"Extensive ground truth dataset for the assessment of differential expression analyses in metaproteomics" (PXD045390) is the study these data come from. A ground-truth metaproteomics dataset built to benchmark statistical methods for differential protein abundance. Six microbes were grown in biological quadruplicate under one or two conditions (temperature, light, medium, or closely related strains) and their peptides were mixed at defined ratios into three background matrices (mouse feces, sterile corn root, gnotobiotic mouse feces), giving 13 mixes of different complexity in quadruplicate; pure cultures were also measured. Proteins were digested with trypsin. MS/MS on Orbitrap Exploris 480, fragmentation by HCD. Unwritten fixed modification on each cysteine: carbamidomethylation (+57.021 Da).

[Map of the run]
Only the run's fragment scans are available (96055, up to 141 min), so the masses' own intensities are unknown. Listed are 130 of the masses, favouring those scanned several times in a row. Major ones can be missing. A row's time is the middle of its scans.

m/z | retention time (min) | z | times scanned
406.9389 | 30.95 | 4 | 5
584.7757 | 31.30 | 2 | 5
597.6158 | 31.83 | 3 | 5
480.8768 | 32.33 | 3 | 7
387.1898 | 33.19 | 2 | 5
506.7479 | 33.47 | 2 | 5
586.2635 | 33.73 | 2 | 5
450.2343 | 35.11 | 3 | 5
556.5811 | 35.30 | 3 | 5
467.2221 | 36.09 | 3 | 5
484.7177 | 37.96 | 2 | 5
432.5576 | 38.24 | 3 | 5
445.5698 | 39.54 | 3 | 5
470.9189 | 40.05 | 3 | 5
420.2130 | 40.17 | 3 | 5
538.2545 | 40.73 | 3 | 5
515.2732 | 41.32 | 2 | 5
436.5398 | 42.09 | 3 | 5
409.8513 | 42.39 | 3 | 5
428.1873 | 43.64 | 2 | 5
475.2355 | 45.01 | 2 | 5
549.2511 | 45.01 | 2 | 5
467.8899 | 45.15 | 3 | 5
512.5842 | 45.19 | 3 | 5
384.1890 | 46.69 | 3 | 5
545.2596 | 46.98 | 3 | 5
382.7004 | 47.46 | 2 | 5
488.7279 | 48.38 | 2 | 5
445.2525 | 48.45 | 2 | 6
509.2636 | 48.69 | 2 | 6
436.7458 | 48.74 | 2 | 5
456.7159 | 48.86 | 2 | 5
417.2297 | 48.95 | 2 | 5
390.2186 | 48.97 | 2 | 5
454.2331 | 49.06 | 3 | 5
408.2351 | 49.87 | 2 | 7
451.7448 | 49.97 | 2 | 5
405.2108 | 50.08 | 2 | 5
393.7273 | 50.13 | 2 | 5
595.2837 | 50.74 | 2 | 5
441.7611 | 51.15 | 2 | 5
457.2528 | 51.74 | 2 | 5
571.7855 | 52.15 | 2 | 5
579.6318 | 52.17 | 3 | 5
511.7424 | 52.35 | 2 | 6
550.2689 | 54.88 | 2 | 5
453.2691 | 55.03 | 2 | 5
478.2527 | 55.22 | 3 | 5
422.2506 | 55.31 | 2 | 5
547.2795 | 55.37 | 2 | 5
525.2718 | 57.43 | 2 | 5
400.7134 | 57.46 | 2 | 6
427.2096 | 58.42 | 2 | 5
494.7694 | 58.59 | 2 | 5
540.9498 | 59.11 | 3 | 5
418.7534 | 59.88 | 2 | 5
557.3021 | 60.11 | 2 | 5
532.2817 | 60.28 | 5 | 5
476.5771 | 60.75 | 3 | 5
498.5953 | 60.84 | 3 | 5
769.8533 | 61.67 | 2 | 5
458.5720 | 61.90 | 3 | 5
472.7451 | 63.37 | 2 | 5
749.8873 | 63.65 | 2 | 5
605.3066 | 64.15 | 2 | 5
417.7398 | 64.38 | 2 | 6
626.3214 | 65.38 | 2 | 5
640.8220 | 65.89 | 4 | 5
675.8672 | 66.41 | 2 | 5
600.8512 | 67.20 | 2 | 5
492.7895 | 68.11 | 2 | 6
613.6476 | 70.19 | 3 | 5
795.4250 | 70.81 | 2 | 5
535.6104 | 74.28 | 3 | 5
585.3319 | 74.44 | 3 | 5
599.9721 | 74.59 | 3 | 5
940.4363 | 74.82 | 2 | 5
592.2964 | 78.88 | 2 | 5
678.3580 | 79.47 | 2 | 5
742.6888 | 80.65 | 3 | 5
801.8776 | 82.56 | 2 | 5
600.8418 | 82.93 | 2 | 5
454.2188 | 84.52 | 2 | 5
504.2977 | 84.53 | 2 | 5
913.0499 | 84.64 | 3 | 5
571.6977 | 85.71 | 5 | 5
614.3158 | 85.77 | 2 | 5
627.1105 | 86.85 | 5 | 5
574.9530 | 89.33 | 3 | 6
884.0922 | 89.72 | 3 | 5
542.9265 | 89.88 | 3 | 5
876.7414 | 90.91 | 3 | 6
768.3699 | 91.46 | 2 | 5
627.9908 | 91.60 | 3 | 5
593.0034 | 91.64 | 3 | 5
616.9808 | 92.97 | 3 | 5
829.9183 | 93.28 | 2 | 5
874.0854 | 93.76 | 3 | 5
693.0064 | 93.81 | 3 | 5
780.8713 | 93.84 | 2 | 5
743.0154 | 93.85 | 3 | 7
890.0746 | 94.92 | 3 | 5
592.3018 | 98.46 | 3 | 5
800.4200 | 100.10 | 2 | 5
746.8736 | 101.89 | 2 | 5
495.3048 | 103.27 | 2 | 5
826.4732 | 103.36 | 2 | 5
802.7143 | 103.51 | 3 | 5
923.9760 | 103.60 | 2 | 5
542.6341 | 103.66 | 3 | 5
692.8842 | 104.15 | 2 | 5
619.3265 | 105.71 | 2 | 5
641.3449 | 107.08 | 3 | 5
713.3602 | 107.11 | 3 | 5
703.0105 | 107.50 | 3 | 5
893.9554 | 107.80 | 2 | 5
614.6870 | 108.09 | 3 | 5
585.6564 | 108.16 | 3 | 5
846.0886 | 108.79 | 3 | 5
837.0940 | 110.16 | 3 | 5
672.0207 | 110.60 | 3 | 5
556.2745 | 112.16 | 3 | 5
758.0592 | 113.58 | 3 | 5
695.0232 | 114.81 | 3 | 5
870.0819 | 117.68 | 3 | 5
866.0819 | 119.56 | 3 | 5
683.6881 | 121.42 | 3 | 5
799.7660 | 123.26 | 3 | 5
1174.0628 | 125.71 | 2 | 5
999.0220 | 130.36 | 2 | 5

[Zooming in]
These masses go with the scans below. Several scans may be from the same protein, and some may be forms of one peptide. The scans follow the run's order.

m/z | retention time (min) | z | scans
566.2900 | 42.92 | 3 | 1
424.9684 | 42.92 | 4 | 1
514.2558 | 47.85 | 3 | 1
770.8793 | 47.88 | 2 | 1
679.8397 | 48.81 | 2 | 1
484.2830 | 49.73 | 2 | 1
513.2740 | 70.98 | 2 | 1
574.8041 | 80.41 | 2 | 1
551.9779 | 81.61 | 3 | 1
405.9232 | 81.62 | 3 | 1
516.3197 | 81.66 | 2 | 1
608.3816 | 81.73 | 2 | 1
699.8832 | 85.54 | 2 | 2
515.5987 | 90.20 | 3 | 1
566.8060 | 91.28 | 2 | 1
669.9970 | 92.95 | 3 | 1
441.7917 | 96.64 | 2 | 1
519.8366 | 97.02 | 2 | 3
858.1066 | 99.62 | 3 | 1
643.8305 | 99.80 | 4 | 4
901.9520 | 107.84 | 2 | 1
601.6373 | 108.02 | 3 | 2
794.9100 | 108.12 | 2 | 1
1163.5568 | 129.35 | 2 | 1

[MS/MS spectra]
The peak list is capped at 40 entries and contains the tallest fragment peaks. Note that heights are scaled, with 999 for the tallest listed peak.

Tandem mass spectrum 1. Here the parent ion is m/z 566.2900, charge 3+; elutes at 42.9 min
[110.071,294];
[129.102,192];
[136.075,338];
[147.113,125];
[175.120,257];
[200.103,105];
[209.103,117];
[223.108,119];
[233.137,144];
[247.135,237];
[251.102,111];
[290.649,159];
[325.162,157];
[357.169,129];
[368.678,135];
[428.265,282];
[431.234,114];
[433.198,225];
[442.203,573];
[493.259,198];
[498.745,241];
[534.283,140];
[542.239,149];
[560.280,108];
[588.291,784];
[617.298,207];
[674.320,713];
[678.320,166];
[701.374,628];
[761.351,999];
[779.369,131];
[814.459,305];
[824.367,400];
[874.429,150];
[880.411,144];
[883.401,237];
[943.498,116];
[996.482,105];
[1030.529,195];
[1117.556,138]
Fragment matches:
* 110.071 = immonium H
* 175.120 = y1
* 200.103 = int AAG
* 247.135 = b5++
* 290.649 = b6++
* 325.162 = b7-H2O++
* 368.678 = b8-H2O++
* 428.265 = y4
* 433.198 = b9-H2O++
* 442.203 = b9++
* 493.259 = b5
* 498.745 = b10++
* 560.280 = prec-H2O+++
* 588.291 = y5
* 701.374 = y6
* 814.459 = y7
* 883.401 = b9
* 943.498 = y8
* 996.482 = b10
* 1030.529 = y9
* 1117.556 = y10
Putative peptide: RAAGHSSSEIICGPVR 0.99
From: Two-component response regulator transcriptional regulatory protein (feuP, Q1MJD2, Rhizobium johnstonii)

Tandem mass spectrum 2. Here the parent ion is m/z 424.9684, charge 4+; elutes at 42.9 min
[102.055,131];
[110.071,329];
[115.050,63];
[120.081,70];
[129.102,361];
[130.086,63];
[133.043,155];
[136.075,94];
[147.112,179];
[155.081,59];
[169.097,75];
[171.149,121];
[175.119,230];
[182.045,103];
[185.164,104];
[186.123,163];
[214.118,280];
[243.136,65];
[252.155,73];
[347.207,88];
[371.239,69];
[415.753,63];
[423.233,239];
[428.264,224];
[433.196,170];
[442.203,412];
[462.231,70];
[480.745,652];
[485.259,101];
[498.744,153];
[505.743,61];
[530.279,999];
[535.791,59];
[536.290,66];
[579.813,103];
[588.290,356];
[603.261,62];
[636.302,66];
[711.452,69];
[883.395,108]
The same neutral mass as scan 1, at another charge and at about the same time. The peaks in common include scan 1's b9, b9++, b10++, y1, y4 and y5.
Fragment matches:
* 102.055 = immonium E
* 110.071 = immonium H
* 133.043 = immonium C(cam)
* 175.119 = y1
* 186.123 = y3++
* 371.239 = y3
* 428.264 = y4
* 433.196 = b9-H2O++
* 442.203 = b9++
* 498.744 = b10++
* 588.290 = y5
* 883.395 = b9
Putative peptide: RAAGHSSSEIICGPVR 0.90
From: Two-component response regulator transcriptional regulatory protein (feuP, Q1MJD2, Rhizobium johnstonii)

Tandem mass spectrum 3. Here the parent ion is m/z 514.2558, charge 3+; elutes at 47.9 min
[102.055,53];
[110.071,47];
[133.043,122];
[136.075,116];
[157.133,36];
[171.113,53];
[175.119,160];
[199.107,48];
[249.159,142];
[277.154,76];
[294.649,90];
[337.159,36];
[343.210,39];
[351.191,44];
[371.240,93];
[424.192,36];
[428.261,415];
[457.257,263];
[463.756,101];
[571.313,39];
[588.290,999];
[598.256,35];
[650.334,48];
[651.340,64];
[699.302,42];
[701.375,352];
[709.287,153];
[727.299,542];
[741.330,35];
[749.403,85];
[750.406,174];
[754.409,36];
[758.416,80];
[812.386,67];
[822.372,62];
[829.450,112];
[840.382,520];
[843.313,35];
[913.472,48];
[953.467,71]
Relative to scan 2, this peptide measures about 156.10 Da lighter. Shared peaks include that scan's y1, y3, y4 and y5. Shifted by that mass: scan 2's b9 to 727.299 (b8 here).
Fragment matches:
* 102.055 = immonium E
* 110.071 = immonium H
* 133.043 = immonium C(cam)
* 175.119 = y1
* 294.649 = y5++
* 337.159 = b4
* 351.191 = y6++
* 371.240 = y3
* 424.192 = b5
* 428.261 = y4
* 588.290 = y5
* 598.256 = b7
* 699.302 = a8
* 701.375 = y6
* 709.287 = b8-H2O
* 727.299 = b8
* 812.386 = a9
* 822.372 = b9-H2O
* 840.382 = b9
* 953.467 = b10
Putative peptide: AAGHSSSEIICGPVR 0.99
From: Two-component response regulator transcriptional regulatory protein (feuP, Q1MJD2, Rhizobium johnstonii)

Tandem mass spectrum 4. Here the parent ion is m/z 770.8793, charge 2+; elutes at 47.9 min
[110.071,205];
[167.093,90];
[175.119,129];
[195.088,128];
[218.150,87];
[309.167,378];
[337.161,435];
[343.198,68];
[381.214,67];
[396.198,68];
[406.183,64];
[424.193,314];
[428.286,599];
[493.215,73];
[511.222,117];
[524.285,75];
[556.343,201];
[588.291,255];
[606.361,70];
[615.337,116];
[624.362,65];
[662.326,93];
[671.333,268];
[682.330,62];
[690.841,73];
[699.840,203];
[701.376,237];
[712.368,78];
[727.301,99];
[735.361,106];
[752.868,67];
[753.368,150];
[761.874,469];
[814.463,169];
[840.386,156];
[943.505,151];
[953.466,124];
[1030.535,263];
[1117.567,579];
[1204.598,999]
Same neutral mass as scan 3, at another charge and at about the same time. Recurring here: that scan's b4, b5, b8, b9, b10, y1, y5 and y6.
Fragment matches:
* 110.071 = immonium H
* 167.093 = int GH-CO
* 175.119 = y1
* 195.088 = int GH
* 309.167 = a4
* 337.161 = b4
* 396.198 = a5
* 406.183 = b5-H2O
* 424.193 = b5
* 493.215 = b6-H2O
* 511.222 = b6
* 588.291 = y5
* 662.326 = y12-H2O++
* 671.333 = y12++
* 690.841 = y13-H2O++
* 699.840 = y13++
* 701.376 = y6
* 727.301 = b8
* 735.361 = y14++
* 761.874 = prec-H2O++
* 814.463 = y7
* 840.386 = b9
* 943.505 = y8
* 953.466 = b10
* 1030.535 = y9
* 1117.567 = y10
* 1204.598 = y11
Putative peptide: AAGHSSSEIICGPVR 0.99
From: Two-component response regulator transcriptional regulatory protein (feuP, Q1MJD2, Rhizobium johnstonii)

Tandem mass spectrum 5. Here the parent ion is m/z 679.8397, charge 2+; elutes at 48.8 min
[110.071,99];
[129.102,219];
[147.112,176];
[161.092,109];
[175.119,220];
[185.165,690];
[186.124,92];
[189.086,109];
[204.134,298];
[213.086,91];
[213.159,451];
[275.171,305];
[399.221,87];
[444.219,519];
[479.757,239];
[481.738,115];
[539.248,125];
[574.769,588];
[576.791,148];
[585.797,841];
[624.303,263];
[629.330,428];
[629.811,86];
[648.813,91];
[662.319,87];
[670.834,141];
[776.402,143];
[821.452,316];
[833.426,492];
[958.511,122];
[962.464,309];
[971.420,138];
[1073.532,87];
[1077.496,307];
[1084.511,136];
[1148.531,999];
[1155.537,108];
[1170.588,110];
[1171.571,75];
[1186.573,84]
Fragment matches:
* 110.071 = immonium H
* 129.102 = y1-H2O
* 147.112 = y1
* 161.092 = a2
* 186.124 = y2-H2O
* 189.086 = b2
* 204.134 = y2
* 275.171 = y3
* 479.757 = y10++
* 576.791 = y12-H2O++
* 585.797 = y12++
* 670.834 = prec-H2O++
* 821.452 = y9
* 958.511 = y10
* 971.420 = b10
* 1073.532 = y11
* 1084.511 = b11
* 1155.537 = b12
* 1170.588 = y12
Putative peptide: TSPDHGTAFGIAGK 0.99
From: 4-hydroxythreonine-4-phosphate dehydrogenase (pdxA, Q1MJ00, Rhizobium johnstonii)

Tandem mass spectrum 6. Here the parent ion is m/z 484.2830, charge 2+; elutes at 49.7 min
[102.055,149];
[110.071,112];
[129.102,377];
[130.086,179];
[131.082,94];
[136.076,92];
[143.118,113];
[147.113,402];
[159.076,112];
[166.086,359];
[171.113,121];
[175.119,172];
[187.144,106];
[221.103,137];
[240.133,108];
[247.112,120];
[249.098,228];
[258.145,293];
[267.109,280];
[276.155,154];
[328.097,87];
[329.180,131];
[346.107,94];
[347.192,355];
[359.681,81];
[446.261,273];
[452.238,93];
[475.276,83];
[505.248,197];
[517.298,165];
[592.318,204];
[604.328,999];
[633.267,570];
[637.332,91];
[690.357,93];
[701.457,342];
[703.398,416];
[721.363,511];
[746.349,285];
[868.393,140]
Fragment matches:
* 102.055 = a1
* 110.071 = immonium H
* 129.102 = y1-H2O
* 130.086 = y1-NH3
* 147.113 = y1
* 249.098 = b2-H2O
* 267.109 = b2
* 475.276 = prec-H2O++
* 637.332 = b6
* 690.357 = b7-H2O
* 701.457 = y7
Putative peptide: EHSLVAALK 0.90
From: 4-hydroxythreonine-4-phosphate dehydrogenase (pdxA, Q1MJ00, Rhizobium johnstonii)
Probably mixed in: M[Oxidation]NKNELVSAVAEK (3+), giving y2 276.155, y3 347.192, y4 446.261, y5 517.298, y6 604.328, b5 633.267, y7 703.398, b6 746.349

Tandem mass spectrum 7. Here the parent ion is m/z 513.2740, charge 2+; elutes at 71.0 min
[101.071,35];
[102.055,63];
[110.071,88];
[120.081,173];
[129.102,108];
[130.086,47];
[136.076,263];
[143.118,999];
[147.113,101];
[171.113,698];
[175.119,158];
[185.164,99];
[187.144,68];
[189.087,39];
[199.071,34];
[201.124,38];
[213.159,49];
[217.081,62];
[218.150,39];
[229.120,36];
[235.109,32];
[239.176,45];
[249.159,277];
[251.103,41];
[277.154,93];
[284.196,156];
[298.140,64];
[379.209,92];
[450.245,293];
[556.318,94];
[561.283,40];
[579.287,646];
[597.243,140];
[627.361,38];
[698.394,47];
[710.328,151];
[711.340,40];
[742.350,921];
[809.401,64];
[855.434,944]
Fragment matches:
* 102.055 = immonium E
* 120.081 = immonium F
* 136.076 = immonium Y
* 143.118 = a2
* 171.113 = b2
* 175.119 = y1
* 185.164 = int VL-CO
* 213.159 = int VL
* 249.159 = int LY-CO
* 277.154 = int LY
* 284.196 = b3
* 379.209 = y3
* 450.245 = y4
* 579.287 = y5
* 742.350 = y6
* 855.434 = y7
Putative peptide: AVLYEAGFR 0.99
From: 4-hydroxythreonine-4-phosphate dehydrogenase (pdxA, Q1MJ00, Rhizobium johnstonii)

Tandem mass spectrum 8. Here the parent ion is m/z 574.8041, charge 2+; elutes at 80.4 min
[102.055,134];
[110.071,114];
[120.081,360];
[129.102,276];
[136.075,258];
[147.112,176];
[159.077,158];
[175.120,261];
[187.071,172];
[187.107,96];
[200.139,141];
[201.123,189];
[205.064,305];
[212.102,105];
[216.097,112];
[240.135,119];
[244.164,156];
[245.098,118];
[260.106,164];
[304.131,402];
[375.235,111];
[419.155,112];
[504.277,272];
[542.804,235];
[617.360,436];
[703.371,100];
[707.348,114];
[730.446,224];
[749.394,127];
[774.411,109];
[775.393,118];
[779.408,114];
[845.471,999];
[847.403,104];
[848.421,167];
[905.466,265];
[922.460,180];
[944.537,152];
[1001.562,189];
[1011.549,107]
Fragment matches:
* 102.055 = immonium E
* 175.120 = y1
* 201.123 = int TV
* 205.064 = b2
* 240.135 = b3-CH4SO
* 304.131 = b3
* 375.235 = y3
* 419.155 = b4
* 504.277 = y4
* 542.804 = prec-CH4SO++
* 617.360 = y5
* 730.446 = y6
* 845.471 = y7
* 944.537 = y8
* 1001.562 = y9
Putative peptide: M[Oxidation]GVDLIETVR 0.99
From: Two-component response regulator transcriptional regulatory protein (feuP, Q1MJD2, Rhizobium johnstonii)

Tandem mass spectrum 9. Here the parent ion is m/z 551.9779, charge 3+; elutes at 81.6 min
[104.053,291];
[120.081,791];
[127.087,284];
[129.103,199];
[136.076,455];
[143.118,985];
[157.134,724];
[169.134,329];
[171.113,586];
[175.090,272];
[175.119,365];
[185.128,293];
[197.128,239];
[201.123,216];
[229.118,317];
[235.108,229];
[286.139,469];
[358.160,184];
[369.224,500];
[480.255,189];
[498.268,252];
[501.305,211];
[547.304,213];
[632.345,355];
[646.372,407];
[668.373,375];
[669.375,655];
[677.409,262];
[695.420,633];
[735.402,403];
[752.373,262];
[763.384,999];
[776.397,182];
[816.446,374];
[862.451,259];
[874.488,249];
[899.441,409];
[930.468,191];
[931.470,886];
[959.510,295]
Fragment matches:
* 104.053 = immonium M
* 129.103 = y1-H2O
* 157.134 = a2
* 185.128 = b2
* 480.255 = y9++
* 501.305 = y5
* 632.345 = y6
* 668.373 = b13-H2O++
* 677.409 = b7-H2O
* 695.420 = b7
* 735.402 = y14++
* 763.384 = y7
* 862.451 = y8
* 959.510 = y9
Putative peptide: AIGRPVTPVMMLSGPK 0.90
From: 4-hydroxythreonine-4-phosphate dehydrogenase (pdxA, Q1MJ00, Rhizobium johnstonii)
Probably mixed in: AVDFGIEPPR (2+), giving b2 171.113, y1 175.119, b3 286.139, y3 369.224, y4 498.268, y8 930.468

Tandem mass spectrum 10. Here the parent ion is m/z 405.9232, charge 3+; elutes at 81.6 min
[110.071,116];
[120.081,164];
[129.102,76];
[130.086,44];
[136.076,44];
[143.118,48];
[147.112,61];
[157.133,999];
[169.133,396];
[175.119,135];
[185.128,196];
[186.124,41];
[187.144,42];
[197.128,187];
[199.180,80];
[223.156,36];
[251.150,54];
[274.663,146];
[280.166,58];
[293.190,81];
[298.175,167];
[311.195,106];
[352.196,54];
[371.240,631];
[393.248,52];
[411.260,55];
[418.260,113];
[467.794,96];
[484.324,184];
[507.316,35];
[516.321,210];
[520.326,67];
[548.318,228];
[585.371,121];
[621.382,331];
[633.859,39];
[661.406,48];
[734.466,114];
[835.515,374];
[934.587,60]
Fragment matches:
* 110.071 = immonium H
* 157.133 = a2
* 169.133 = int PV-CO
* 175.119 = y1
* 185.128 = b2
* 186.124 = y3++
* 197.128 = int PV
* 223.156 = int IH-CO
* 251.150 = int IH
* 280.166 = int PVT-H2O
* 298.175 = int PVT
* 311.195 = y5++
* 352.196 = int TIH
* 371.240 = y3
* 411.260 = int IPVT
* 418.260 = y7++
* 467.794 = y8++
* 484.324 = y4
* 507.316 = y9-H2O++
* 516.321 = y9++
* 548.318 = int PVTIH
* 621.382 = y5
* 661.406 = int PVTIHI
* 734.466 = y6
* 835.515 = y7
* 934.587 = y8
Putative peptide: AIPVTIHIPVR 0.99
From: 4-hydroxythreonine-4-phosphate dehydrogenase (pdxA, Q1MJ00, Rhizobium johnstonii)

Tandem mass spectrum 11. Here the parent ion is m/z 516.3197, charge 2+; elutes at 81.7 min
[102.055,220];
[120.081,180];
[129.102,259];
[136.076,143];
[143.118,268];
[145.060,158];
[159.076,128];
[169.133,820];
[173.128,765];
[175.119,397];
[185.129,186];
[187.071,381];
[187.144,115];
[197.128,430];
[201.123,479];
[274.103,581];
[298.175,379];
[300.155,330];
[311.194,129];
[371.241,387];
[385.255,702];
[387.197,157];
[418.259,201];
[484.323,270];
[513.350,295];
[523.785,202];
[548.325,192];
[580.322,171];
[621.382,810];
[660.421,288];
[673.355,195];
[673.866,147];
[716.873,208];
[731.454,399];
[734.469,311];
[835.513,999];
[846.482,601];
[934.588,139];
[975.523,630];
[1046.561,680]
Against scan 10, the neutral mass is about 184.12 Da lighter. Recurring here: that scan's y3, y4, y5, y5++, y6, y7, y7++ and y8.
Fragment matches:
* 169.133 = a2
* 175.119 = y1
* 197.128 = b2
* 298.175 = b3
* 311.194 = y5++
* 371.241 = y3
* 418.259 = y7++
* 484.323 = y4
* 621.382 = y5
* 734.469 = y6
* 835.513 = y7
* 934.588 = y8
Putative peptide: PVTIHIPVR 0.99
From: 4-hydroxythreonine-4-phosphate dehydrogenase (pdxA, Q1MJ00, Rhizobium johnstonii)

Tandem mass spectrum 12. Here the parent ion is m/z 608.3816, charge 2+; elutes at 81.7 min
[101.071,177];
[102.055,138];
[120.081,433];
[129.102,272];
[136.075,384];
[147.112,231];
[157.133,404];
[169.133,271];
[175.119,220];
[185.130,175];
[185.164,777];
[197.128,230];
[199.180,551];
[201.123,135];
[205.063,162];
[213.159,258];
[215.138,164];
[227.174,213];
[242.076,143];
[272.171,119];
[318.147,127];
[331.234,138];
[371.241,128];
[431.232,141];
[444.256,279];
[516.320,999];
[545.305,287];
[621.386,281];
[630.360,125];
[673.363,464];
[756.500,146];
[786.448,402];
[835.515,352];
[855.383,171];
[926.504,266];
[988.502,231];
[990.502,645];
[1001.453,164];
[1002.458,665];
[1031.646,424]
Same neutral mass as scan 10, at another charge and at about the same time. The peaks in common include scan 10's b2, y1, y3, y5, y7 and y9++.
Fragment matches:
* 157.133 = a2
* 175.119 = y1
* 185.130 = b2
* 371.241 = y3
* 516.320 = y9++
* 621.386 = y5
* 835.515 = y7
* 1031.646 = y9
Putative peptide: AIPVTIHIPVR 0.98
From: 4-hydroxythreonine-4-phosphate dehydrogenase (pdxA, Q1MJ00, Rhizobium johnstonii)
Probably mixed in: LLGM[Oxidation]IQTPATR (2+), giving b2 227.174, b4 431.232, y4 444.256, y5 545.305, y6 673.363, y7 786.448, y9 990.502

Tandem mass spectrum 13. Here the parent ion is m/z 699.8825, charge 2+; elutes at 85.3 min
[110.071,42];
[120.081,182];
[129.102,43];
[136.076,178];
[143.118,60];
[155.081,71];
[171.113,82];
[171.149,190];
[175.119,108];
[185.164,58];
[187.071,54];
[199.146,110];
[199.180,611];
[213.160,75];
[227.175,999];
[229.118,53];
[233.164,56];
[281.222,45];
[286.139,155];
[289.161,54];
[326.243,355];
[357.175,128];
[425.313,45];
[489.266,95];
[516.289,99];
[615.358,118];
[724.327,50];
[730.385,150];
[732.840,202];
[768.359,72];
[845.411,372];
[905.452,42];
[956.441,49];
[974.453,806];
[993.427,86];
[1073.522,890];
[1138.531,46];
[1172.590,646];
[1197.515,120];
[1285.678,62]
Fragment matches:
* 171.149 = int VV-CO
* 175.119 = y1
* 185.164 = int LV-CO
* 199.146 = int VV
* 199.180 = a2
* 213.160 = int LV
* 227.175 = b2
* 229.118 = int VE
* 289.161 = y2
* 326.243 = b3
* 425.313 = b4
* 516.289 = y4
* 615.358 = y5
* 730.385 = y6
* 845.411 = y7
* 956.441 = y8-H2O
* 974.453 = y8
* 1073.522 = y9
* 1172.590 = y10
* 1285.678 = y11
Putative peptide: ILVVEDDVNLNR 0.99
From: Two-component response regulator transcriptional regulatory protein (feuP, Q1MJD2, Rhizobium johnstonii)

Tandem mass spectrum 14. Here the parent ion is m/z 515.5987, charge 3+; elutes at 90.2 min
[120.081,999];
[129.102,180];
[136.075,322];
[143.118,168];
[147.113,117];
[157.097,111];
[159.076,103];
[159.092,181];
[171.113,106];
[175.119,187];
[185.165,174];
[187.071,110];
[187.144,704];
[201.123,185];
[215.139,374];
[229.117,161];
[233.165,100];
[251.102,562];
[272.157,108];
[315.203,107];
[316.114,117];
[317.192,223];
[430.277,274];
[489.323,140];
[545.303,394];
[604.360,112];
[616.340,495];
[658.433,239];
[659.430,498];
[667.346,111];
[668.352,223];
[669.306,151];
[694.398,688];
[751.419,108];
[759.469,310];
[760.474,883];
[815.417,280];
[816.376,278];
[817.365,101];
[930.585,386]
Fragment matches:
* 120.081 = immonium F
* 175.119 = y1
* 317.192 = y3
* 430.277 = y4
* 545.303 = y5
* 616.340 = y6
Putative peptide: FPGHTEFLADLAAR 0.99
From: 4-hydroxythreonine-4-phosphate dehydrogenase (pdxA, Q1MJ00, Rhizobium johnstonii)

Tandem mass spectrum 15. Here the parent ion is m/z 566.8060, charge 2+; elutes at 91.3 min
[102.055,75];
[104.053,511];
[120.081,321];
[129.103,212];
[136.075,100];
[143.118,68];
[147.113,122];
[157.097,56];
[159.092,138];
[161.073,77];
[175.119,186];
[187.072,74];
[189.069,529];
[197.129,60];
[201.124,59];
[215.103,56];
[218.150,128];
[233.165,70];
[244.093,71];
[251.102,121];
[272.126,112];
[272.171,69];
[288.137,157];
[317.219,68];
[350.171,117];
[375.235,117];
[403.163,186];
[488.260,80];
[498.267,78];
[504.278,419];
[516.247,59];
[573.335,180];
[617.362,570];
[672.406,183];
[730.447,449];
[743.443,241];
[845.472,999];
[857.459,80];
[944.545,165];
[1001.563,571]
Relative to scan 8, this peptide measures about 16.00 Da lighter. Recurring here: that scan's y1, y3, y4, y5, y6, y7, y8 and y9. Shifted by that mass: that scan's b2 to 189.069, b3 to 288.137, b4 to 403.163.
Fragment matches:
* 102.055 = immonium E
* 104.053 = immonium M
* 129.103 = int GV-CO
* 157.097 = int GV
* 161.073 = a2
* 175.119 = y1
* 189.069 = b2
* 201.124 = int TV
* 215.103 = int VD
* 272.126 = int GVD
* 288.137 = b3
* 375.235 = y3
* 403.163 = b4
* 504.278 = y4
* 516.247 = b5
* 617.362 = y5
* 730.447 = y6
* 845.472 = y7
* 944.545 = y8
* 1001.563 = y9
Putative peptide: MGVDLIETVR 0.99
From: Two-component response regulator transcriptional regulatory protein (feuP, Q1MJD2, Rhizobium johnstonii)
Probably mixed in: ADGFAVADIVR (2+), giving b2 187.072, b3 244.093, y5 573.335, y6 672.406, y7 743.443

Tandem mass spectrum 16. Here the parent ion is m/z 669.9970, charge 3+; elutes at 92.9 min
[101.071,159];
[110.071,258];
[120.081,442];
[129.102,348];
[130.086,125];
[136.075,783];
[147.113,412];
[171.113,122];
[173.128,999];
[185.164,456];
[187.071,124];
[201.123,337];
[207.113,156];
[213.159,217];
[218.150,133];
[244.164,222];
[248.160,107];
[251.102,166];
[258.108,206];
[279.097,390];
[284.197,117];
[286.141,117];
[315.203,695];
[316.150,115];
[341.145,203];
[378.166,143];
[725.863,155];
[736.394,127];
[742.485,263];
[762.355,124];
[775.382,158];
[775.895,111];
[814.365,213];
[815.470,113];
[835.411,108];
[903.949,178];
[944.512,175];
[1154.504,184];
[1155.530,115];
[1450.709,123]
Fragment matches:
* 101.071 = immonium Q
* 110.071 = immonium H
* 129.102 = y1-H2O
* 130.086 = y1-NH3
* 136.075 = immonium Y
* 147.113 = y1
* 201.123 = y2-NH3
* 218.150 = y2
* 251.102 = a2
* 279.097 = b2
* 284.197 = int VAI
* 286.141 = int DVA
* 315.203 = y3
* 378.166 = b3
Putative peptide: YDVAICMYHDQALIPAK 0.80
From: 4-hydroxythreonine-4-phosphate dehydrogenase (pdxA, Q1MJ00, Rhizobium johnstonii), if the peptide is right

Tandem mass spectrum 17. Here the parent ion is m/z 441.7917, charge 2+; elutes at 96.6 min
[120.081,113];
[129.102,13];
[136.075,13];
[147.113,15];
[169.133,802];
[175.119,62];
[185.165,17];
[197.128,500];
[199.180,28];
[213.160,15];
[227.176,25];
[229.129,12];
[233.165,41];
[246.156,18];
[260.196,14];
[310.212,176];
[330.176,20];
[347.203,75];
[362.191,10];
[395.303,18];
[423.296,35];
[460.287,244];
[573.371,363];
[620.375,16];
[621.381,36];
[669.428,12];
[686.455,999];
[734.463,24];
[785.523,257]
Fragment matches:
* 169.133 = a2
* 175.119 = y1
* 185.165 = int VL-CO
* 197.128 = b2
* 199.180 = int LI-CO
* 213.160 = int VL
* 227.176 = int LI
* 229.129 = y2-NH3
* 246.156 = y2
* 310.212 = b3
* 330.176 = y3-NH3
* 347.203 = y3
* 395.303 = a4
* 423.296 = b4
* 460.287 = y4
* 573.371 = y5
* 669.428 = y6-NH3
* 686.455 = y6
* 785.523 = y7
Putative peptide: PVLILTAR 0.35 or PVIILTAR 0.30 or PVILLTAR 0.30
The I/L forms fit the peaks equally well.
From: Two-component response regulator transcriptional regulatory protein (feuP, Q1MJD2, Rhizobium johnstonii) (or a close relative)

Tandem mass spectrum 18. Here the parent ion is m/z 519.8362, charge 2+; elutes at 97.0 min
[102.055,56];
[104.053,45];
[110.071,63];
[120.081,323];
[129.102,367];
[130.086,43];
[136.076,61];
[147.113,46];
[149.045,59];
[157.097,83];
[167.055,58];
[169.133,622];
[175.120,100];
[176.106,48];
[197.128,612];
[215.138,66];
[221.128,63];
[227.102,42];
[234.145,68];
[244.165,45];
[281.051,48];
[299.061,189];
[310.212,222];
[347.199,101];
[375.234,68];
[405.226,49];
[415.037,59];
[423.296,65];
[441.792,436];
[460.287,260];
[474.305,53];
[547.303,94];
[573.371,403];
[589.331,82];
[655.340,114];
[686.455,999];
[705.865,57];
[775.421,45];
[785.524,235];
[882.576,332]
Fragment matches:
* 129.102 = a2
* 157.097 = b2
* 169.133 = int VP-CO
* 175.120 = y1
* 197.128 = int VP
* 215.138 = int LT
* 310.212 = int PVL
* 423.296 = int PVLI
* 441.792 = y8++
* 460.287 = y4
* 573.371 = y5
* 686.455 = y6
* 785.524 = y7
* 882.576 = y8
Putative peptide: GVPVLILTAR 0.99
From: Two-component response regulator transcriptional regulatory protein (feuP, Q1MJD2, Rhizobium johnstonii)

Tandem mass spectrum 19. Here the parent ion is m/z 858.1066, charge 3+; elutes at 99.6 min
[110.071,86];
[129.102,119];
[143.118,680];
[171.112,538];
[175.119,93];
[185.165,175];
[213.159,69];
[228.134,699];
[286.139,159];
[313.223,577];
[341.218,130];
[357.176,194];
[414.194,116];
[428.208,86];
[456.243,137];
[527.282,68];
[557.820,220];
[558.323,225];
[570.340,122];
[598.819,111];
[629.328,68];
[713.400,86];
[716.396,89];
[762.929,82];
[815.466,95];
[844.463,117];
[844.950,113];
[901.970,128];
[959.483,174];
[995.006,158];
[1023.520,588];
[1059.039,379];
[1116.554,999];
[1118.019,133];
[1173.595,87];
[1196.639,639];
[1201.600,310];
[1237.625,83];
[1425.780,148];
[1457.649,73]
Fragment matches:
* 110.071 = immonium H
* 143.118 = a2
* 171.112 = b2
* 175.119 = y1
* 185.165 = int VL-CO
* 213.159 = int VL
* 228.134 = b3
* 286.139 = int GID
* 313.223 = a4
* 341.218 = b4
* 357.176 = int AGID
* 456.243 = b5
* 527.282 = b6
* 598.819 = y10++
* 713.400 = y12++
* 716.396 = y6
* 762.929 = y13++
* 815.466 = y7
* 844.463 = y14++
* 901.970 = y15++
* 959.483 = y16++
* 995.006 = y17++
* 1023.520 = y18++
* 1059.039 = y19++
* 1116.554 = y20++
* 1196.639 = y10
* 1201.600 = y22++
* 1425.780 = y12
Putative peptide: VAGIDAGADDYVTKPFHVEEVLAR 0.99
From: Two-component response regulator transcriptional regulatory protein (feuP, Q1MJD2, Rhizobium johnstonii)

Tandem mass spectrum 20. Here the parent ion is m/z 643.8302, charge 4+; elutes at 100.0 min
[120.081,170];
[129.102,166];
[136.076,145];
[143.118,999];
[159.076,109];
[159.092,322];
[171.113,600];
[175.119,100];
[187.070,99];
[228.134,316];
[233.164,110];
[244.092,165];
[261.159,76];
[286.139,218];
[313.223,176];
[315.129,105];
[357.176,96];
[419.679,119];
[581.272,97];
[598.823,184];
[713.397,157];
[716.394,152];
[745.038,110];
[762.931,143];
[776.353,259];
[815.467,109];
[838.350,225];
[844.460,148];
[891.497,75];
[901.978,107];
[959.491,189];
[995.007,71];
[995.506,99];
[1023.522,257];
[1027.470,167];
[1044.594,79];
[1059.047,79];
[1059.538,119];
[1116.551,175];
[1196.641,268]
Same neutral mass as scan 19, at another charge and at about the same time. Shared peaks include scan 19's y13++, y14++, y15++, y16++, y17++, y18++, y19++ and y20++.
Fragment matches:
* 120.081 = immonium F
* 136.076 = immonium Y
* 143.118 = a2
* 159.076 = int DA-CO
* 171.113 = b2
* 175.119 = y1
* 187.070 = int DA
* 228.134 = b3
* 244.092 = int DAG
* 286.139 = int GID
* 315.129 = int DAGA
* 357.176 = int AGID
* 598.823 = y10++
* 713.397 = y12++
* 716.394 = y6
* 762.931 = y13++
* 815.467 = y7
* 844.460 = y14++
* 901.978 = y15++
* 959.491 = y16++
* 995.007 = y17++
* 995.506 = y17++ isotope
* 1023.522 = y18++
* 1059.047 = y19++
* 1116.551 = y20++
* 1196.641 = y10
Putative peptide: VAGIDAGADDYVTKPFHVEEVLAR 0.99
From: Two-component response regulator transcriptional regulatory protein (feuP, Q1MJD2, Rhizobium johnstonii)

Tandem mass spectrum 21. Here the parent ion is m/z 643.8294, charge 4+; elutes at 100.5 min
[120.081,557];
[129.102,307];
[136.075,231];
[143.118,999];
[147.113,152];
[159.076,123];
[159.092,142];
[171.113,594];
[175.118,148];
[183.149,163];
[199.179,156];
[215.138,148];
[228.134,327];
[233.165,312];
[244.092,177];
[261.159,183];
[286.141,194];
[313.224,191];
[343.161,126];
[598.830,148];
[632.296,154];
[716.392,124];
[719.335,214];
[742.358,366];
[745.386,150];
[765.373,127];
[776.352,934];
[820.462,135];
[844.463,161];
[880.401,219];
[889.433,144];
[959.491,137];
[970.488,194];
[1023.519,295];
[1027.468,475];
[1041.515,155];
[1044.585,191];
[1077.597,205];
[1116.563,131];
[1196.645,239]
Same precursor as scan 20 and at about the same time. Shared peaks include that scan's b3, y1, y6, y10, y10++, y14++, y16++ and y18++.
Fragment matches:
* 120.081 = immonium F
* 136.075 = immonium Y
* 143.118 = a2
* 171.113 = b2
* 175.118 = y1
* 228.134 = b3
* 244.092 = int DAG
* 286.141 = int GID
* 598.830 = y10++
* 716.392 = y6
* 844.463 = y14++
* 959.491 = y16++
* 1023.519 = y18++
* 1196.645 = y10
Putative peptide: VAGIDAGADDYVTKPFHVEEVLAR 0.90
From: Two-component response regulator transcriptional regulatory protein (feuP, Q1MJD2, Rhizobium johnstonii)

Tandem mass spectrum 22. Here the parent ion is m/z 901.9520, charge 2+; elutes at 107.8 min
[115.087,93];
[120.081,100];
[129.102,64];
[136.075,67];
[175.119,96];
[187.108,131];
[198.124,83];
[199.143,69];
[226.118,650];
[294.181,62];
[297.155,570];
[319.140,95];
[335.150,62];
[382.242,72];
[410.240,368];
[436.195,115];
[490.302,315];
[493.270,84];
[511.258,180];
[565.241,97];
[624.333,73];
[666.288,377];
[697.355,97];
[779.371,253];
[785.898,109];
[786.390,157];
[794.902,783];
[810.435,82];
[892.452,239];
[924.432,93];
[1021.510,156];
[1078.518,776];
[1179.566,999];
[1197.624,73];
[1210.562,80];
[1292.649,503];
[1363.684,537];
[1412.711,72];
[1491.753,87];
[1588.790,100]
Fragment matches:
* 175.119 = y1
* 187.108 = a2
* 198.124 = int PQ-CO
* 226.118 = int PQ
* 297.155 = int PQA
* 335.150 = y2
* 410.240 = int PQAL
* 436.195 = y3
* 511.258 = b5
* 565.241 = y4
* 624.333 = b6
* 666.288 = y5
* 779.371 = y6
* 785.898 = y14-H2O++
* 786.390 = y14-NH3++
* 794.902 = y14++
* 892.452 = y7
* 1021.510 = y8
* 1078.518 = y9
* 1179.566 = y10
* 1292.649 = y11
* 1363.684 = y12
* 1491.753 = y13
* 1588.790 = y14
Putative peptide: DVPQALTGELITETCR 0.99
From: 4-hydroxythreonine-4-phosphate dehydrogenase (pdxA, Q1MJ00, Rhizobium johnstonii)

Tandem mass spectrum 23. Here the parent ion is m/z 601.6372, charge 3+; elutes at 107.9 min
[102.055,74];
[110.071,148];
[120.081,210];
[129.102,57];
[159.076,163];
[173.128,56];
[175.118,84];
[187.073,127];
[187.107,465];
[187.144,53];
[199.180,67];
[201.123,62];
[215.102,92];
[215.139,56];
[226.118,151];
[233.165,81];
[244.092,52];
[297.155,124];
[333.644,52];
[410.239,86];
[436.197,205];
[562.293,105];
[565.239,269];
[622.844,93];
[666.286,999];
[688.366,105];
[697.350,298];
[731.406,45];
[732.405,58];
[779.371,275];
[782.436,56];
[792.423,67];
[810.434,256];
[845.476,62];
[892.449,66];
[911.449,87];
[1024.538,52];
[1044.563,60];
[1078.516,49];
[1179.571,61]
Same neutral mass as scan 22, in a different charge state and at about the same time. Recurring here: that scan's y1, y3, y4, y5, y6, y7, y9 and y10.
Fragment matches:
* 102.055 = immonium E
* 159.076 = int TG
* 175.118 = y1
* 187.073 = int GE
* 187.107 = a2
* 187.144 = int LT-CO
* 215.102 = b2
* 215.139 = int LT
* 226.118 = int PQ
* 297.155 = int PQA
* 333.644 = y5++
* 410.239 = int PQAL
* 436.197 = y3
* 565.239 = y4
* 666.286 = y5
* 779.371 = y6
* 892.449 = y7
* 911.449 = b9
* 1024.538 = b10
* 1078.516 = y9
* 1179.571 = y10
Putative peptide: DVPQALTGELITETCR 0.99
From: 4-hydroxythreonine-4-phosphate dehydrogenase (pdxA, Q1MJ00, Rhizobium johnstonii)

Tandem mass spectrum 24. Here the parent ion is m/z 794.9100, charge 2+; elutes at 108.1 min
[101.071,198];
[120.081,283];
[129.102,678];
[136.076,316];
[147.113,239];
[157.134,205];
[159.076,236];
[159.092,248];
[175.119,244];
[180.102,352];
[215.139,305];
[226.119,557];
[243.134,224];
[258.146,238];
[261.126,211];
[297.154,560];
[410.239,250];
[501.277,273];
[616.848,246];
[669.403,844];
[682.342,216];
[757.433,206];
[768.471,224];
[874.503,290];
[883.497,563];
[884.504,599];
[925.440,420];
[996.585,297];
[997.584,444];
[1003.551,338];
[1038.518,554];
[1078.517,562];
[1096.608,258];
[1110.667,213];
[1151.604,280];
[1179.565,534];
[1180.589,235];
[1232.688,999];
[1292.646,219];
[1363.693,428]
Against scan 22, the neutral mass is about 214.08 Da lighter. The peaks in common include that scan's y1, y9, y10, y11 and y12. Shifted by that mass: scan 22's b6 to 410.239 (b4 here).
Fragment matches:
* 101.071 = immonium Q
* 175.119 = y1
* 226.119 = b2
* 297.154 = b3
* 410.239 = b4
* 682.342 = y12++
* 1078.517 = y9
* 1179.565 = y10
* 1292.646 = y11
* 1363.693 = y12
Putative peptide: PQALTGELITETCR 0.80
From: 4-hydroxythreonine-4-phosphate dehydrogenase (pdxA, Q1MJ00, Rhizobium johnstonii), if the peptide is right

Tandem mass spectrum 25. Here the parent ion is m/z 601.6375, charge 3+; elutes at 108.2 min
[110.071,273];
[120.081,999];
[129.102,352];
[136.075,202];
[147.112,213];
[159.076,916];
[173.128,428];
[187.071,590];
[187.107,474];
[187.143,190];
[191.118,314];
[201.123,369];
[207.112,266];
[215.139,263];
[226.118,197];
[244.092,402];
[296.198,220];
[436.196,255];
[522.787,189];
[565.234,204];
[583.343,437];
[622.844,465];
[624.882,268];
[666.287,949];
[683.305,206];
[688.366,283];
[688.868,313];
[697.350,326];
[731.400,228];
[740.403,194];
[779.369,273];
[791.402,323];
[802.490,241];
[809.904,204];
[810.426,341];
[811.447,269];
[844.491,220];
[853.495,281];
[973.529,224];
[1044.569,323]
The same precursor as scan 23 and at about the same time. Shared peaks include scan 23's y3, y4, y5 and y6.
Fragment matches:
* 187.107 = a2
* 436.196 = y3
* 565.234 = y4
* 666.287 = y5
* 779.369 = y6
Putative peptide: DVPQALTGELITETCR 0.90
From: 4-hydroxythreonine-4-phosphate dehydrogenase (pdxA, Q1MJ00, Rhizobium johnstonii)
Probably mixed in: DADQMSIAEIEKELGR (3+), giving b2 187.071, y6 731.400, y7 844.491, y8 973.529, y9 1044.569

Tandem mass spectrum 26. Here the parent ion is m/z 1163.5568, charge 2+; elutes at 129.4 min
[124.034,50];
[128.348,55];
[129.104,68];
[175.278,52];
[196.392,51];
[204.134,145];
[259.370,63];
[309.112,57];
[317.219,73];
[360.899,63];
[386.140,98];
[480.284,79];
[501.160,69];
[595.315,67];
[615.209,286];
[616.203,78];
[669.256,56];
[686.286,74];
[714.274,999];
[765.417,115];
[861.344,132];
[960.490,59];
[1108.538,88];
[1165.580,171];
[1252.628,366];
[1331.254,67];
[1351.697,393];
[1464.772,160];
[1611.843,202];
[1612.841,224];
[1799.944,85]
Fragment matches:
* 129.104 = y1-H2O
* 765.417 = y6
* 1464.772 = y12
* 1611.843 = y13
* 1612.841 = y13 isotope
Putative peptide: HSTSWDFTAELERLLNDYK with an M+1 precursor 0.60
From: site-specific DNA-methyltransferase (adenine-specific) (BMW22_29710, A0A1L3ZJ73, Rhizobium leguminosarum), if the peptide is right

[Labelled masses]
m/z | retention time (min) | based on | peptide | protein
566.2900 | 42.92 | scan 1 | RAAGHSSSEIICGPVR | feuP
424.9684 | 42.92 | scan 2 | RAAGHSSSEIICGPVR | feuP
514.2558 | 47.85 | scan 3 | AAGHSSSEIICGPVR | feuP
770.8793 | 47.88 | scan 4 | AAGHSSSEIICGPVR | feuP
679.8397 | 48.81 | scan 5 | TSPDHGTAFGIAGK | pdxA
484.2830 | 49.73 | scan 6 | EHSLVAALK | pdxA
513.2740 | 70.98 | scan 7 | AVLYEAGFR | pdxA
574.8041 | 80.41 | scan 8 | M[Oxidation]GVDLIETVR | feuP
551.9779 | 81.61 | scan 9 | AIGRPVTPVMMLSGPK | pdxA
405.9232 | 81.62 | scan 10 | AIPVTIHIPVR | pdxA
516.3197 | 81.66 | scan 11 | PVTIHIPVR | pdxA
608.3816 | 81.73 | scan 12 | AIPVTIHIPVR | pdxA
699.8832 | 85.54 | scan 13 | ILVVEDDVNLNR | feuP
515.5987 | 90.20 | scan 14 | FPGHTEFLADLAAR | pdxA
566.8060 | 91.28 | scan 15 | MGVDLIETVR | feuP
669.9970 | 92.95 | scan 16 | YDVAICMYHDQALIPAK (uncertain) | pdxA, if the peptide is right
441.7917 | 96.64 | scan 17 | PVLILTAR (I or L uncertain) | feuP (or a close relative)
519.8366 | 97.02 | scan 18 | GVPVLILTAR | feuP
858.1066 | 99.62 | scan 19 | VAGIDAGADDYVTKPFHVEEVLAR | feuP
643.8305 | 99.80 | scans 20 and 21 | VAGIDAGADDYVTKPFHVEEVLAR | feuP
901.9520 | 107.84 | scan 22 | DVPQALTGELITETCR | pdxA
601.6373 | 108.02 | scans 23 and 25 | DVPQALTGELITETCR | pdxA
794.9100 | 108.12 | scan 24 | PQALTGELITETCR (uncertain) | pdxA, if the peptide is right
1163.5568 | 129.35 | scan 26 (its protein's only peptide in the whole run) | HSTSWDFTAELERLLNDYK with an M+1 precursor (uncertain) | site-specific DNA-methyltransferase (adenine-specific) (A0A1L3ZJ73), if the peptide is right (rests on one peptide)

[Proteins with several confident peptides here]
- Scans 1, 2, 3, 4, 8, 13, 15, 17, 18, 19, 20 and 21: 7 peptides of Two-component response regulator transcriptional regulatory protein (feuP, Q1MJD2, Rhizobium johnstonii). These scans cover residues 3-14, 72-81, 88-111, 118-133 and 201-210 of its 223 residues. 1 of the peptides could also come from a close relative.
- Scans 5, 6, 7, 9, 10, 11, 12, 14, 22, 23 and 25: 8 peptides of 4-hydroxythreonine-4-phosphate dehydrogenase (pdxA, Q1MJ00, Rhizobium johnstonii). These scans cover residues 129-167, 170-196, 303-316 and 321-329 of its 342 residues. Scans 16 and 24 may belong here too.